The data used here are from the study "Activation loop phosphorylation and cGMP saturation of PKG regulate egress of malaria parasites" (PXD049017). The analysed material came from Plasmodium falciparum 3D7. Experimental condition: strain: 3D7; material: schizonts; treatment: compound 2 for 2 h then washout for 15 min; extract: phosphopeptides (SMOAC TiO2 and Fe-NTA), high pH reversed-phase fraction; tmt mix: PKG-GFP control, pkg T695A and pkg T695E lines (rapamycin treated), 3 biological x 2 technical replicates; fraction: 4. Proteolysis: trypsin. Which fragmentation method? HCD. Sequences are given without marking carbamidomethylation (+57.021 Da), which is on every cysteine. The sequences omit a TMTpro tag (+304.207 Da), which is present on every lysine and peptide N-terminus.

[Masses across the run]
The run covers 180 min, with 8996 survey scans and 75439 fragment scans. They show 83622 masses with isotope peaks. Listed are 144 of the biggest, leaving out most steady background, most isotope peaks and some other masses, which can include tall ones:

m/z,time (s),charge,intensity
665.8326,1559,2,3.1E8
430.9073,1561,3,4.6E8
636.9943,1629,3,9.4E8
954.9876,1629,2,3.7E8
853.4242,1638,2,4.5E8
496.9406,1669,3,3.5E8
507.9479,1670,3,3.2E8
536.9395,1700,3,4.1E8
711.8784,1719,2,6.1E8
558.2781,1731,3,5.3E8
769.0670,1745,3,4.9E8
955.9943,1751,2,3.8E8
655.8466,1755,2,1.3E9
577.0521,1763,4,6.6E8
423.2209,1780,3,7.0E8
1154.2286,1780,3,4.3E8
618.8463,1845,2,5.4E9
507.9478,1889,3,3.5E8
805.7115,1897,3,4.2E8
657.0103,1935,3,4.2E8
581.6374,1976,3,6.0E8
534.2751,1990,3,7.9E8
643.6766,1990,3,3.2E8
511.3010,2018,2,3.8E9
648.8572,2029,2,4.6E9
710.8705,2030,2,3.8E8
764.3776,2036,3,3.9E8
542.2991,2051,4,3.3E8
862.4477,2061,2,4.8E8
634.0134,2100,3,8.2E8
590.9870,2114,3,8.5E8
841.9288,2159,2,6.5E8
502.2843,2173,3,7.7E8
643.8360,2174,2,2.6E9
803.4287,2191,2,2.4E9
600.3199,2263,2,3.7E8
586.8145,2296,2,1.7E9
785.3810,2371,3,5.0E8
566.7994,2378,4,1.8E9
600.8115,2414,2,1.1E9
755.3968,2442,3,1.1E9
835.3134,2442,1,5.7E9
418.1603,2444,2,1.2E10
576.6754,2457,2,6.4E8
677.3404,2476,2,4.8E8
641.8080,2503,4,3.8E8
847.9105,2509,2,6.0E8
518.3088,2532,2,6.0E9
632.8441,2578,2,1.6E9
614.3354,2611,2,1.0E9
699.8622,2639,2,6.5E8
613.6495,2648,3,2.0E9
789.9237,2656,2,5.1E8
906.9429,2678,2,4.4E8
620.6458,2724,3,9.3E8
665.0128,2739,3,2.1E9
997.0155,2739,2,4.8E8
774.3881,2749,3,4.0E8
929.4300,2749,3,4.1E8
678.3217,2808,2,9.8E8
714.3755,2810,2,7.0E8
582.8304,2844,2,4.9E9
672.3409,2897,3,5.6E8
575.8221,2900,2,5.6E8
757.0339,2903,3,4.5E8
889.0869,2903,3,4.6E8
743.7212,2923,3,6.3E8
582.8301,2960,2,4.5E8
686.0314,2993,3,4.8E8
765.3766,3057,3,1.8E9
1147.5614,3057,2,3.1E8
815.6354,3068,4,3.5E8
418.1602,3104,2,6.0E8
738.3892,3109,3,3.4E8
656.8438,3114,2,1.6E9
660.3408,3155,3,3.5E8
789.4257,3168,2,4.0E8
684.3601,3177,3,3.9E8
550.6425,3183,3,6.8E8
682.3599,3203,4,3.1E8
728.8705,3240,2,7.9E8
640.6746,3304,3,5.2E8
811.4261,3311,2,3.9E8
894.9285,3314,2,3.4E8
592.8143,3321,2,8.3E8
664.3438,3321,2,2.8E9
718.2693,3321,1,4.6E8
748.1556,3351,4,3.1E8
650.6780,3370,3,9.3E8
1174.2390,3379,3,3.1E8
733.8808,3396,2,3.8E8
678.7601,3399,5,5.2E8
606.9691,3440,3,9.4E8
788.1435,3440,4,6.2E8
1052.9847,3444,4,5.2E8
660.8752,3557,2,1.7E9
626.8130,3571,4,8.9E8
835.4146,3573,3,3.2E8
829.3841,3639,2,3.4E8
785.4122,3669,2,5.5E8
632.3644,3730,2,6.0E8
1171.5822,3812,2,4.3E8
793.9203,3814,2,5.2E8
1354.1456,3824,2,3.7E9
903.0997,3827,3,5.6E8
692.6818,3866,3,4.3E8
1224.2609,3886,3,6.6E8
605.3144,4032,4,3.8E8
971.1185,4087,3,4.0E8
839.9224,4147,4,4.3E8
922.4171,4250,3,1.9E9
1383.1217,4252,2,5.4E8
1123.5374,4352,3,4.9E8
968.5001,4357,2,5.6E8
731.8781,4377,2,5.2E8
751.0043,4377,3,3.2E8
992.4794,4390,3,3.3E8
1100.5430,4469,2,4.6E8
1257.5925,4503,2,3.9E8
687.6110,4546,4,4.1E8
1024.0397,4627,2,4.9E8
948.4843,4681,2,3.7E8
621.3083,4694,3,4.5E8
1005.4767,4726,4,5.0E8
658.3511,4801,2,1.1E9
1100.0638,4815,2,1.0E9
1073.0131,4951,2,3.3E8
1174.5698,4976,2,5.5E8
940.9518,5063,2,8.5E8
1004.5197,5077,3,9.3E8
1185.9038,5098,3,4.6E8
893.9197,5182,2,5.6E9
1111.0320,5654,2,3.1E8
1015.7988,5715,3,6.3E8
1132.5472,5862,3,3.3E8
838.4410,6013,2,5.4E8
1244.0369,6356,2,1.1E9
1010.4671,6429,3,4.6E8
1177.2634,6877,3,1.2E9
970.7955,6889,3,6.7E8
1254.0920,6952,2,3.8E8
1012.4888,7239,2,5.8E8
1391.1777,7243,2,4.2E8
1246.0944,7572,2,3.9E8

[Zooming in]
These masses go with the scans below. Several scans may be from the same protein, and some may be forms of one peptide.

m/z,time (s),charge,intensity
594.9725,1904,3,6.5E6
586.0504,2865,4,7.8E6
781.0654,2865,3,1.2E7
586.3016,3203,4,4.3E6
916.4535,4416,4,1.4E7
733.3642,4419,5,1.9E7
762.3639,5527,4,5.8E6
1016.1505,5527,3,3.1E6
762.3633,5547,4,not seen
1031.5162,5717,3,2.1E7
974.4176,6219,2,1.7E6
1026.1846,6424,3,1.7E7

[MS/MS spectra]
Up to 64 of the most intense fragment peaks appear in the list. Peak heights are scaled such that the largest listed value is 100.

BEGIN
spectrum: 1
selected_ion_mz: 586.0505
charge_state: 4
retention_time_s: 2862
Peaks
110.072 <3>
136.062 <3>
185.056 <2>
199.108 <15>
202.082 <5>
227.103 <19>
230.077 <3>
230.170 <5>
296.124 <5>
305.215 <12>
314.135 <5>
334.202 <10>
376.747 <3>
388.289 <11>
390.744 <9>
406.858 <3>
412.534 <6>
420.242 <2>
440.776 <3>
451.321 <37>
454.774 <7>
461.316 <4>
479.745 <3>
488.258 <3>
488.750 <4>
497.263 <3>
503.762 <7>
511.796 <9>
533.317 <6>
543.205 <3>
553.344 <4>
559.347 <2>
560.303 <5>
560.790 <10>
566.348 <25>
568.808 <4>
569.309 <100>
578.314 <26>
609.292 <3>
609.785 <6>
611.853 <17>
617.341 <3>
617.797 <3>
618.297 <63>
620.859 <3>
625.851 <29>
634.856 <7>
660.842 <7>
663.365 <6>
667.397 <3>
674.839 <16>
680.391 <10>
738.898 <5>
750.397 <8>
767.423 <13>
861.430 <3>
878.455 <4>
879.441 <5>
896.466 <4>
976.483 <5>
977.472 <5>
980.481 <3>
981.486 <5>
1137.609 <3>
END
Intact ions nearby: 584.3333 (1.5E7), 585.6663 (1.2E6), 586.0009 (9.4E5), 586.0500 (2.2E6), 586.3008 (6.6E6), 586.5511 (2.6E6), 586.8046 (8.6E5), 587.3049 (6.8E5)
Assigned peaks:
mz,ion
451.321,y1 +K
566.348,y2 +D
680.391,y3 +N
767.423,y4 +S
896.466,y5 +E
497.263,y6(2+) +P
461.316,b1 +R
878.455,b4 +HS(ph)L
503.762,b5(2+) +Q
618.297,b7(2+) +ND
412.534,b7(3+)
674.839,b8(2+) +L
663.365,y3-NH3
750.397,y4-NH3
879.441,y5-NH3
488.258,y6-H2O(2+)
488.750,y6-NH3(2+)
667.397,b3-H3PO4
334.202,b3-H3PO4(2+)
861.430,b4-NH3
390.744,b4-H3PO4(2+)
454.774,b5-H3PO4(2+)
511.796,b6-H3PO4(2+)
1137.609,b7-H3PO4
569.309,b7-H3PO4(2+)
609.292,b7-H2O(2+)
609.785,b7-NH3(2+)
625.851,b8-H3PO4(2+)
738.898,b10-H3PO4(2+)
199.108,int(PE-CO)
202.082,int(SN)
227.103,int(PE)
230.077,int(ND)
296.124,int(PES-H2O)
314.135,int(PES)
543.205,int(PESND)
110.072,H immonium
305.215,whole tag
Best hit: RHS(ph)LQNDLPESNDK [secure]

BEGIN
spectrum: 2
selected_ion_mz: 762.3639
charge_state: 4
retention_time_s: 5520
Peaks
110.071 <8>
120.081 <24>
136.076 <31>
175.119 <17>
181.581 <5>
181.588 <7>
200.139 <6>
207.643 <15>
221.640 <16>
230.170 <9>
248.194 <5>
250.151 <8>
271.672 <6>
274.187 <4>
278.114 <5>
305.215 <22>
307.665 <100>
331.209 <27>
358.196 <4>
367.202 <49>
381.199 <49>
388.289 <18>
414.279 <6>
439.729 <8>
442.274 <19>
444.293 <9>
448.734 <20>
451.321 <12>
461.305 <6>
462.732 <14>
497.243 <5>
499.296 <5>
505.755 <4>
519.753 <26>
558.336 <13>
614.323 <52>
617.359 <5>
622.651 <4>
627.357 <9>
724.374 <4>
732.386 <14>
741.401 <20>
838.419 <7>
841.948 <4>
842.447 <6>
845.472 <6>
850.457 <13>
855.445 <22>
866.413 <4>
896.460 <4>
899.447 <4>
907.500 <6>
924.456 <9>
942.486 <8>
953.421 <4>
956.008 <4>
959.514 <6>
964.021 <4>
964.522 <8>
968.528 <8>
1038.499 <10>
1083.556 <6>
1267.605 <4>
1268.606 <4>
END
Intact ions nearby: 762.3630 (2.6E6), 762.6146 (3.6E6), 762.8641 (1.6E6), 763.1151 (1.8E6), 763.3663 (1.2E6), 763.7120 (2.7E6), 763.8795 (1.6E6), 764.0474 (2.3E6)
Assigned peaks:
mz,ion
175.119,y1 +R
274.187,y2 +V
331.209,y3 +G
444.293,y4 +I
558.336,y5 +N
953.421,y8 +NNS(ph)
442.274,b1 +H
221.640,b1(2+)
499.296,b2 +G
250.151,b2(2+)
614.323,b3 +D
307.665,b3(2+)
381.199,b4(2+) +F
924.456,b5 +Y
462.732,b5(2+)
1038.499,b6 +N
519.753,b6(2+)
627.357,y6-H3PO4
741.401,y7-H3PO4
855.445,y8-H3PO4
968.528,y9-H3PO4
1083.556,y10-H3PO4
899.447,y13-H3PO4(2+)
414.279,a1
896.460,a5
278.114,int(YN)
110.071,H immonium
120.081,F immonium
136.076,Y immonium
305.215,whole tag
Best hit: HGDFYNIKS(ph)DDLNNS(ph)NIGVR [secure]

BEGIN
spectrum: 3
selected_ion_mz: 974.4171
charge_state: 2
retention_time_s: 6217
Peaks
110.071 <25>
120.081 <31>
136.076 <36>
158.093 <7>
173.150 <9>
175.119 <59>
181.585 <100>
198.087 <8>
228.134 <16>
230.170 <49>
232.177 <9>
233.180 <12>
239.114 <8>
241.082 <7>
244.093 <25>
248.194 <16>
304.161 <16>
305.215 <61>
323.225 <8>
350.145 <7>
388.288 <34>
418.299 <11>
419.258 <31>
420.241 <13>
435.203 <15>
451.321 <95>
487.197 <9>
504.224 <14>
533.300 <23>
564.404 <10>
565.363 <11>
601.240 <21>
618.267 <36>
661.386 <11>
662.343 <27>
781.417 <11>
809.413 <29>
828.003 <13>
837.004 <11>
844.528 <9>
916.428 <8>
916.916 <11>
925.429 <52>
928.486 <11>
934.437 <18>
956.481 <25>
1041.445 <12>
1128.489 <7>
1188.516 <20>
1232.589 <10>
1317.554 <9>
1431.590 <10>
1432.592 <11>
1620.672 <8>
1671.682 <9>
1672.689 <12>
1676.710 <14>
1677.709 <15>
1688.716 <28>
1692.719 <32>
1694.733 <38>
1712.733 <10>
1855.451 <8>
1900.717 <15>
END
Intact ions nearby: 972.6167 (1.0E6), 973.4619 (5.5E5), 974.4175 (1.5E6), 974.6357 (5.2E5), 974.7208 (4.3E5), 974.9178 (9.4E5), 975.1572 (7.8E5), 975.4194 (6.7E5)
Assigned peaks:
mz,ion
175.119,y1 +R
304.161,y2 +E
435.203,y3 +M
419.258,b1 +N
533.300,b2 +N
662.343,b3 +E
809.413,b4 +F
956.481,b5 +F
1232.589,b7 +FE
158.093,y1-NH3
504.224,y4-H3PO4
618.267,y5-H3PO4
1041.445,y8-H3PO4
1188.516,y9-H3PO4
1317.554,y10-H3PO4
1431.590,y11-H3PO4
781.417,a4
928.486,a5
925.429,prec-H3PO4(2+)
120.081,F immonium
305.215,whole tag
1432.592,y11-H3PO4 M+1
Best hit: NNEFFFENS(ph)MER [secure]

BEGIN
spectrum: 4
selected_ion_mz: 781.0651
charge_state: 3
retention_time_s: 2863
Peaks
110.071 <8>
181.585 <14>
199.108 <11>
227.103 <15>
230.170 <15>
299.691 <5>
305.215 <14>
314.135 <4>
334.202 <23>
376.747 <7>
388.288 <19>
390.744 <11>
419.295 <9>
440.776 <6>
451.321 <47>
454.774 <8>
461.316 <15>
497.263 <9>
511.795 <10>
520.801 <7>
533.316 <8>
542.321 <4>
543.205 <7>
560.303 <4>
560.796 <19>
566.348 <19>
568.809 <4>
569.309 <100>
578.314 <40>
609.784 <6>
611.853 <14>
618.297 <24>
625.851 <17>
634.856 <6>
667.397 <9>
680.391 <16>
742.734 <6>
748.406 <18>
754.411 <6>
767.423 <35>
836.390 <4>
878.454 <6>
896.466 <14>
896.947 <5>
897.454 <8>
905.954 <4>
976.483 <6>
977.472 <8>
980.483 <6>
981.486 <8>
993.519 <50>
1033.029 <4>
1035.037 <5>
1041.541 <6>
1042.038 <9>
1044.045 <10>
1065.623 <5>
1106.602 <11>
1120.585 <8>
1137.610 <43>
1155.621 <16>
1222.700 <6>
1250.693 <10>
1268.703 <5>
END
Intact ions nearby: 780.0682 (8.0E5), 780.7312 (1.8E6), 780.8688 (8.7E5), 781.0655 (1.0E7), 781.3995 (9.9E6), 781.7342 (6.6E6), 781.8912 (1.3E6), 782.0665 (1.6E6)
The same neutral mass as scan 1, in a different charge state and at about the same time. Shared peaks include that scan's b4, b7(2+), y1, y2, y3, y4, y5 and y6(2+).
Assigned peaks:
mz,ion
451.321,y1 +K
566.348,y2 +D
680.391,y3 +N
767.423,y4 +S
896.466,y5 +E
993.519,y6 +P
497.263,y6(2+)
1106.602,y7 +L
461.316,b1 +R
299.691,b2(2+) +H
878.454,b4 +S(ph)L
618.297,b7(2+) +QND
667.397,b3-H3PO4
334.202,b3-H3PO4(2+)
390.744,b4-H3PO4(2+)
454.774,b5-H3PO4(2+)
511.795,b6-H3PO4(2+)
1137.610,b7-H3PO4
569.309,b7-H3PO4(2+)
609.784,b7-NH3(2+)
1250.693,b8-H3PO4
625.851,b8-H3PO4(2+)
896.947,b13-H3PO4(2+)
748.406,prec-H3PO4(3+)
199.108,int(PE-CO)
227.103,int(PE)
314.135,int(PES)
543.205,int(PESND)
110.071,H immonium
305.215,whole tag
897.454,b13-H3PO4(2+) M+1
Best hit: RHS(ph)LQNDLPESNDK [secure]

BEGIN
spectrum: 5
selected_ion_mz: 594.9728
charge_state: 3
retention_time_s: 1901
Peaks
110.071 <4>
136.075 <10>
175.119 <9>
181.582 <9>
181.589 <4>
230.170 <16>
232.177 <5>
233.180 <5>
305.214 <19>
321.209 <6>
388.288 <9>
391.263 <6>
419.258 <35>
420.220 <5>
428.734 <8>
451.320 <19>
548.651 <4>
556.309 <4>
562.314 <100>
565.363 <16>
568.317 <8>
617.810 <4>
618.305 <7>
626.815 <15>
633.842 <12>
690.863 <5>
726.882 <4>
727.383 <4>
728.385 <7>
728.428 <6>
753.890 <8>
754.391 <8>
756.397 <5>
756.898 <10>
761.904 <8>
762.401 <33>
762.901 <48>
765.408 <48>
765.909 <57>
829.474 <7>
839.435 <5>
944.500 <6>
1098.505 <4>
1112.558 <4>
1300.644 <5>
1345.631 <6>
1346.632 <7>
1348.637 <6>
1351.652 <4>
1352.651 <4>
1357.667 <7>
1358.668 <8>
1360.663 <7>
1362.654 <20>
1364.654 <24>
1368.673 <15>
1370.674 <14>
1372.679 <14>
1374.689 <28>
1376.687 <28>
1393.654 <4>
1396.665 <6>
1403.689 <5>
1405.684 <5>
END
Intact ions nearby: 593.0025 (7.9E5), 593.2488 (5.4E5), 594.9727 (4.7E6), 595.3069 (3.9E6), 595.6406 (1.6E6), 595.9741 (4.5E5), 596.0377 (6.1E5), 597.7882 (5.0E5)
Assigned peaks:
mz,ion
451.320,y1 +K
565.363,y2 +N
728.428,y3 +Y
829.474,y4 +T
944.500,y5 +D
1364.654,y8 +PS(ph)R
419.258,b1 +N
1346.632,y8-H2O
633.842,y8-H3PO4(2+)
428.734,b5-H3PO4(2+)
617.810,b8-H3PO4(2+)
391.263,a1
562.314,prec-H3PO4(3+)
136.075,Y immonium
305.214,whole tag
Best hit: NPS(ph)RDTYNK [secure]

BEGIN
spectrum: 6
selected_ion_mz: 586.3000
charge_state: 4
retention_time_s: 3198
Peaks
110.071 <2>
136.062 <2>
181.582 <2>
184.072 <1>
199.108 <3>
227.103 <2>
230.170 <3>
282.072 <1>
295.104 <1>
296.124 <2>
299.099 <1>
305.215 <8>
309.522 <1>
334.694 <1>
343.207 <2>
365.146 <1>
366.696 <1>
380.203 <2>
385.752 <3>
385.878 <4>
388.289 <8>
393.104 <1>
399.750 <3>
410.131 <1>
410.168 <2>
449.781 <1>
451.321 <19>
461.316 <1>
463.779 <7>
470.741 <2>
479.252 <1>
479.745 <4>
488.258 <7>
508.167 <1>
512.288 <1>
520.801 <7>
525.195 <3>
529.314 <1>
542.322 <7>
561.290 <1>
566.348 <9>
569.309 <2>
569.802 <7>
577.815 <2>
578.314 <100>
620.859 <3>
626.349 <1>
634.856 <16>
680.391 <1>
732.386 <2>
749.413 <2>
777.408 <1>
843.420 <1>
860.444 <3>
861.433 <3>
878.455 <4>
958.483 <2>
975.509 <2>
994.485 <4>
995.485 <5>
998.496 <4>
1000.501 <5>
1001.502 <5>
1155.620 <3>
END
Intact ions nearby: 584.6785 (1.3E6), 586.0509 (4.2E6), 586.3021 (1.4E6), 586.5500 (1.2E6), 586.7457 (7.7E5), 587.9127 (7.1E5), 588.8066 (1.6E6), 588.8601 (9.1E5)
Assigned peaks:
mz,ion
451.321,y1 +K
566.348,y2 +D
680.391,y3 +N
461.316,b1 +R
343.207,b3(2+) +HS
399.750,b4(2+) +L
463.779,b5(2+) +Q
309.522,b5(3+)
520.801,b6(2+) +N
1155.620,b7 +D
578.314,b7(2+)
385.878,b7(3+)
634.856,b8(2+) +L
749.413,y4-H3PO4
878.455,y5-H3PO4
975.509,y6-H3PO4
488.258,y6-H3PO4(2+)
334.694,b3-NH3(2+)
512.288,b6-NH3(2+)
569.309,b7-H2O(2+)
569.802,b7-NH3(2+)
626.349,b8-NH3(2+)
199.108,int(PE-CO)
227.103,int(PE)
110.071,H immonium
305.215,whole tag
Best hit: RHSLQNDLPES(ph)NDK isolated at M+1 [secure]

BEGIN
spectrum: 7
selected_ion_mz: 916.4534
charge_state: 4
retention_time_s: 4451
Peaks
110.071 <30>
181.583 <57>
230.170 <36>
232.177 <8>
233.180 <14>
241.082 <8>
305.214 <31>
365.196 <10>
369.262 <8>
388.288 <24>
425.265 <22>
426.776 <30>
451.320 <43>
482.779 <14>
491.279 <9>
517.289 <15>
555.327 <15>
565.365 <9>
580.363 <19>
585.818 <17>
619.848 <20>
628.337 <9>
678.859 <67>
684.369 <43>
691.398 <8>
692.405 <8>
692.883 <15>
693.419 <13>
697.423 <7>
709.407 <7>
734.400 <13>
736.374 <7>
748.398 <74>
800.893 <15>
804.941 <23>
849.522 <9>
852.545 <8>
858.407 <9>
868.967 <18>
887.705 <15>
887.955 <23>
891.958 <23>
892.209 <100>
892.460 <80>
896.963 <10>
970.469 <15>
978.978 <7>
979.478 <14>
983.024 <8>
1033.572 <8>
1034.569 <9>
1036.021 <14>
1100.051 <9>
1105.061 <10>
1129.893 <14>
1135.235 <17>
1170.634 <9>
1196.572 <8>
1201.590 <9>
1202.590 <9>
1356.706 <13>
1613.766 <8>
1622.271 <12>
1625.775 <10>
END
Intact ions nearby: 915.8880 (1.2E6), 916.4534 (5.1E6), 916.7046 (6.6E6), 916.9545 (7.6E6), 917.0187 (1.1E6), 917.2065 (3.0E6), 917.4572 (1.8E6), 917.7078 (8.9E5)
Assigned peaks:
mz,ion
451.320,y1 +K
565.365,y2 +N
693.419,y4 +GA
849.522,y5 +R
425.265,y5(2+)
482.779,y6(2+) +D
369.262,b1(2+) +K
852.545,b2 +D
426.776,b2(2+)
555.327,b4(2+) +EQ
619.848,b5(2+) +E
684.369,b6(2+) +E
748.398,b7(2+) +Q
804.941,b8(2+) +I
868.967,b9(2+) +Q
983.024,b11(2+) +LD
1105.061,b13(2+) +ED
1033.572,y7-H3PO4
517.289,y7-H3PO4(2+)
1170.634,y8-H3PO4
585.818,y8-H3PO4(2+)
1356.706,y9-H3PO4
678.859,y9-H3PO4(2+)
736.374,y10-H3PO4(2+)
800.893,y11-H3PO4(2+)
858.407,y12-H3PO4(2+)
978.978,y14-H3PO4(2+)
891.958,prec-H3PO4(4+)
110.071,H immonium
305.214,whole tag
979.478,y14-H3PO4(2+) M+1
1034.569,y7-H3PO4 M+1
Best hit: KDEQEEQIQLDEDWHS(ph)DRGANK [secure]

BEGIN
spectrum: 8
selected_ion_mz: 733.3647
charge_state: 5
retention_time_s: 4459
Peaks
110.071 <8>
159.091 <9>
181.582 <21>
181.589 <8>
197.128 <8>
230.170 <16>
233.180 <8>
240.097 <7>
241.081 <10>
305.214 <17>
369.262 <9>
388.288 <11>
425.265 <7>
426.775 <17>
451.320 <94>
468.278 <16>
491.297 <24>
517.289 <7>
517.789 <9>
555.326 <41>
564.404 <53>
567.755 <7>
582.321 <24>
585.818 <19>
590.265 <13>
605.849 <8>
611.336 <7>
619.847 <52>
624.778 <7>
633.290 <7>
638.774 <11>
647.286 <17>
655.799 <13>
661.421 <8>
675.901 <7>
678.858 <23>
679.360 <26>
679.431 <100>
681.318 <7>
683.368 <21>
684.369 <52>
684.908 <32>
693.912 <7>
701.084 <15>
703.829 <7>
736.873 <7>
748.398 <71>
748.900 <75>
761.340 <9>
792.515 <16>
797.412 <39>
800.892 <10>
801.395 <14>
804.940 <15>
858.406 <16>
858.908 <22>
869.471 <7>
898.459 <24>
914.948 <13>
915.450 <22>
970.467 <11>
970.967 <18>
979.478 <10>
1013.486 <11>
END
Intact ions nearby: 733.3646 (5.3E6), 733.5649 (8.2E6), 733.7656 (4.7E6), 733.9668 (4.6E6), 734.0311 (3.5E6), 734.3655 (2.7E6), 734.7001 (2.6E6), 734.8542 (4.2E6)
Same neutral mass as scan 7, at another charge and at about the same time. Recurring here: that scan's b2(2+), b4(2+), b5(2+), b6(2+), b7(2+), b8(2+), y1 and y5(2+).
Assigned peaks:
mz,ion
451.320,y1 +K
425.265,y5(2+)
369.262,b1(2+) +K
426.775,b2(2+) +D
491.297,b3(2+) +E
555.326,b4(2+) +Q
619.847,b5(2+) +E
684.369,b6(2+) +E
748.398,b7(2+) +Q
804.940,b8(2+) +I
517.289,y7-H3PO4(2+)
585.818,y8-H3PO4(2+)
678.858,y9-H3PO4(2+)
800.892,y11-H3PO4(2+)
858.406,y12-H3PO4(2+)
914.948,y13-H3PO4(2+)
611.336,b5-NH3(2+)
110.071,H immonium
159.091,W immonium
305.214,whole tag
517.789,y7-H3PO4(2+) M+1
679.360,y9-H3PO4(2+) M+1
748.900,b7(2+) M+1
801.395,y11-H3PO4(2+) M+1
858.908,y12-H3PO4(2+) M+1
915.450,y13-H3PO4(2+) M+1
Best hit: KDEQEEQIQLDEDWHS(ph)DRGANK [secure]

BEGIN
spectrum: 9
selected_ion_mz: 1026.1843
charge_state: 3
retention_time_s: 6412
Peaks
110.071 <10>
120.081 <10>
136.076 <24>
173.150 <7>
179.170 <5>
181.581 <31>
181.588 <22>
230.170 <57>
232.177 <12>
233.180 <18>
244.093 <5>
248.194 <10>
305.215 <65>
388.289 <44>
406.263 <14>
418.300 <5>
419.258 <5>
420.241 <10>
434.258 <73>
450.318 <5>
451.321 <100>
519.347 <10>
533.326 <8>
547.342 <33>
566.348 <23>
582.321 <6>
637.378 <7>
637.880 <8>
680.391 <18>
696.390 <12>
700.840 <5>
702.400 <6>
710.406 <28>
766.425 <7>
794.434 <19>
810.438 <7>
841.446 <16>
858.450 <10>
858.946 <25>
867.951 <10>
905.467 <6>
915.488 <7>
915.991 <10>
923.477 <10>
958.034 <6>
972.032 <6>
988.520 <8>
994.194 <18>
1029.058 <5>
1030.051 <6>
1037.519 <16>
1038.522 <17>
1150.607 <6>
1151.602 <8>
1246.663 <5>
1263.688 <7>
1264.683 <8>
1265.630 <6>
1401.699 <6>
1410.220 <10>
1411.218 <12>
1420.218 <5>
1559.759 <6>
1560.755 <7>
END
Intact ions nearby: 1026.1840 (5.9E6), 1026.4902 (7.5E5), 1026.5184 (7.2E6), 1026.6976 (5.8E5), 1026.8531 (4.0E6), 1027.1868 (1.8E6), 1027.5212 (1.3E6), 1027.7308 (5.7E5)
Assigned peaks:
mz,ion
451.321,y1 +K
566.348,y2 +D
680.391,y3 +N
794.434,y4 +N
923.477,y5 +E
1037.519,y6 +N
1150.607,y7 +L
1263.688,y8 +L
434.258,b1 +E
547.342,b2 +I
710.406,b3 +Y
841.446,b4 +M
637.378,b5(2+) +K
766.425,b7(2+) +EE
905.467,y5-H2O
1246.663,y8-NH3
858.450,b9-H3PO4(2+)
406.263,a1
519.347,a2
244.093,int(NE)
136.076,Y immonium
305.215,whole tag
637.880,b5(2+) M+1
1038.522,y6 M+1
1151.602,y7 M+1
1264.683,y8 M+1
Best hit: EIYMKEES(ph)DLLNENNDK [secure]

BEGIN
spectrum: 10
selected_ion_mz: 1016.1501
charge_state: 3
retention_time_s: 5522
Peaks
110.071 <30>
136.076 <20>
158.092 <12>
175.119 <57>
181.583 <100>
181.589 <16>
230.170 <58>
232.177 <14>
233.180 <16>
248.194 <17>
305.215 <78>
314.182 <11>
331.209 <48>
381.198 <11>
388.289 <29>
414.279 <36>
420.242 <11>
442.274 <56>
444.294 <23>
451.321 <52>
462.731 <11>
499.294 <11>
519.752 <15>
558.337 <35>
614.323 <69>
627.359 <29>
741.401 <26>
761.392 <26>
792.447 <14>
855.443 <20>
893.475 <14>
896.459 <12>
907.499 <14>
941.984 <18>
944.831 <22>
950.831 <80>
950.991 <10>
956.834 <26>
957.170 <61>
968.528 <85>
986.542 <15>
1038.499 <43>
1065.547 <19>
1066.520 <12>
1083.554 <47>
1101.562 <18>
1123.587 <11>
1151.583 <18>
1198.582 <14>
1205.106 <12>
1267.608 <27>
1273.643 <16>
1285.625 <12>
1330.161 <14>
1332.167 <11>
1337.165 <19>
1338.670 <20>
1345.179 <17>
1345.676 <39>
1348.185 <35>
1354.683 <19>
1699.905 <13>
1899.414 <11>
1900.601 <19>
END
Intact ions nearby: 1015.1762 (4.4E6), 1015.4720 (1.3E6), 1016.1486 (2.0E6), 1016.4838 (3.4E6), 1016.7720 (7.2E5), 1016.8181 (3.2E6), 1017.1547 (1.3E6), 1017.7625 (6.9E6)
The same neutral mass as scan 2, at another charge and at about the same time. Recurring here: scan 2's b4(2+), b5(2+), b6, b6(2+), y1, y3, y4 and y5.
Assigned peaks:
mz,ion
175.119,y1 +R
331.209,y3 +GV
444.294,y4 +I
558.337,y5 +N
442.274,b1 +H
499.294,b2 +G
614.323,b3 +D
761.392,b4 +F
381.198,b4(2+)
462.731,b5(2+) +Y
1038.499,b6 +N
519.752,b6(2+)
1151.583,b7 +I
792.447,b8(2+) +K
158.092,y1-NH3
314.182,y3-NH3
627.359,y6-H3PO4
741.401,y7-H3PO4
855.443,y8-H3PO4
968.528,y9-H3PO4
1083.554,y10-H3PO4
1198.582,y11-H3PO4
941.984,b11-H3PO4(2+)
414.279,a1
1123.587,a7
110.071,H immonium
136.076,Y immonium
305.215,whole tag
Best hit: HGDFYNIKS(ph)DDLNNS(ph)NIGVR [secure]

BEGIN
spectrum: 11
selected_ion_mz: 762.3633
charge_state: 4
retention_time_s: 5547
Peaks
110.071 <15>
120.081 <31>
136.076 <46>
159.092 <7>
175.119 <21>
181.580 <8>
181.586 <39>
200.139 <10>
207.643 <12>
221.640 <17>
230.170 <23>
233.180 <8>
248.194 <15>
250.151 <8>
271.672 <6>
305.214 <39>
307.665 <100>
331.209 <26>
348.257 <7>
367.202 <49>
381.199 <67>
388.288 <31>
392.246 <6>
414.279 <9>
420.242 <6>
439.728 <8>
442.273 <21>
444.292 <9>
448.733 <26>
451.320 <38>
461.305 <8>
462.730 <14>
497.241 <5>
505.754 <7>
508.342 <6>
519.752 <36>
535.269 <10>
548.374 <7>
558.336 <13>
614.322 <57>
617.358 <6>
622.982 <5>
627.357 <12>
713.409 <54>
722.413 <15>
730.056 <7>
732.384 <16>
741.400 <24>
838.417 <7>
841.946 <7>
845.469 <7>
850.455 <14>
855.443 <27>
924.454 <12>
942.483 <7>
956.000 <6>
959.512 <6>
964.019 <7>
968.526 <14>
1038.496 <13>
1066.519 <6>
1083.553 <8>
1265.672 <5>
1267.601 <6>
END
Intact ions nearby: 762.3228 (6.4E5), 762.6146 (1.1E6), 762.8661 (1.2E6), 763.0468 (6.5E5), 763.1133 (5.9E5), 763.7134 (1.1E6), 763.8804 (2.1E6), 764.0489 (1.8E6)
Same precursor as scan 2 and at about the same time. Recurring here: scan 2's b5, b5(2+), b6, b6(2+), y1, y3, y4 and y5.
Assigned peaks:
mz,ion
175.119,y1 +R
331.209,y3 +GV
444.292,y4 +I
558.336,y5 +N
442.273,b1 +H
221.640,b1(2+)
250.151,b2(2+) +G
614.322,b3 +D
307.665,b3(2+)
381.199,b4(2+) +F
924.454,b5 +Y
462.730,b5(2+)
1038.496,b6 +N
519.752,b6(2+)
627.357,y6-H3PO4
741.400,y7-H3PO4
855.443,y8-H3PO4
968.526,y9-H3PO4
1083.553,y10-H3PO4
414.279,a1
110.071,H immonium
120.081,F immonium
136.076,Y immonium
305.214,whole tag
Best hit: HGDFYNIKS(ph)DDLNNS(ph)NIGVR [secure]

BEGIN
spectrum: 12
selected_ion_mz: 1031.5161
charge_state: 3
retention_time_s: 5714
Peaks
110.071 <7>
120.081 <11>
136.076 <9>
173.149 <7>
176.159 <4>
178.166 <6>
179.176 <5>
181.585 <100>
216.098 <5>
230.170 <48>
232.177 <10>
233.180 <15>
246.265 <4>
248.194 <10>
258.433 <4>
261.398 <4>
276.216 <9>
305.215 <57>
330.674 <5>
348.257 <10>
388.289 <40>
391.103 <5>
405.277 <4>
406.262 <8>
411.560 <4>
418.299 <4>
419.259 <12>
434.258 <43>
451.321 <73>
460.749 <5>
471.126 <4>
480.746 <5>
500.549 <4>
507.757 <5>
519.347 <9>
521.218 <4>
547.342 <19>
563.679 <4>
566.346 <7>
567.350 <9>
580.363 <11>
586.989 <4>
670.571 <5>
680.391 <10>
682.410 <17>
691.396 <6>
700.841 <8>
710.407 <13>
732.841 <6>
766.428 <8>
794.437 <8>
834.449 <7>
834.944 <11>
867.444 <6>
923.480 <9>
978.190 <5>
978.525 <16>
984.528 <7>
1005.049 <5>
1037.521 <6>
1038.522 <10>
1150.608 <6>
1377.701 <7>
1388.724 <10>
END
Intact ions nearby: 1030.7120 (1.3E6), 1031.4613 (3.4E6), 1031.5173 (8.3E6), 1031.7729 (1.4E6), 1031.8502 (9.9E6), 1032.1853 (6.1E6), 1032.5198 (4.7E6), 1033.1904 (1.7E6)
Compared with scan 9, this peptide measures about 16.00 Da heavier. Shared peaks include that scan's b3, y1, y2, y3, y4, y5, y6 and y7.
Assigned peaks:
mz,ion
451.321,y1 +K
566.346,y2 +D
680.391,y3 +N
794.437,y4 +N
923.480,y5 +E
1037.521,y6 +N
1150.608,y7 +L
434.258,b1 +E
547.342,b2 +I
710.407,b3 +Y
406.262,a1
519.347,a2
682.410,a3
691.396,int(KEE)
136.076,Y immonium
305.215,whole tag
Best hit: EIYM(ox)KEES(ph)DLLNENNDK [secure]

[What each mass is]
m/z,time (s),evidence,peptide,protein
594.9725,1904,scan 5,NPS(ph)RDTYNK,C2 domain-containing protein (O96168)
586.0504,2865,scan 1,RHS(ph)LQNDLPESNDK,C2 domain-containing protein (O96168)
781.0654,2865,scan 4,RHS(ph)LQNDLPESNDK,C2 domain-containing protein (O96168)
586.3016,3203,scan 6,RHSLQNDLPES(ph)NDK isolated at M+1,C2 domain-containing protein (O96168)
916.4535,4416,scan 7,KDEQEEQIQLDEDWHS(ph)DRGANK,C2 domain-containing protein (O96168)
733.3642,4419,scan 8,KDEQEEQIQLDEDWHS(ph)DRGANK,C2 domain-containing protein (O96168)
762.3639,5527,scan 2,HGDFYNIKS(ph)DDLNNS(ph)NIGVR,C2 domain-containing protein (O96168)
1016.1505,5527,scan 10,HGDFYNIKS(ph)DDLNNS(ph)NIGVR,C2 domain-containing protein (O96168)
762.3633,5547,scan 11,HGDFYNIKS(ph)DDLNNS(ph)NIGVR,C2 domain-containing protein (O96168)
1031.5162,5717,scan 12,EIYM(ox)KEES(ph)DLLNENNDK,C2 domain-containing protein (O96168)
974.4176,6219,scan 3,NNEFFFENS(ph)MER,C2 domain-containing protein (O96168)
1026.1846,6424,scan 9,EIYMKEES(ph)DLLNENNDK,C2 domain-containing protein (O96168)

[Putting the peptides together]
- Scans 1, 2, 3, 4, 5, 6, 7, 8, 9, 10, 11 and 12: 6 peptides of C2 domain-containing protein (PF3D7_0208100.1, O96168). These scans cover residues 269-280, 724-754, 765-781, 784-803 and 972-985 of its 1789 residues.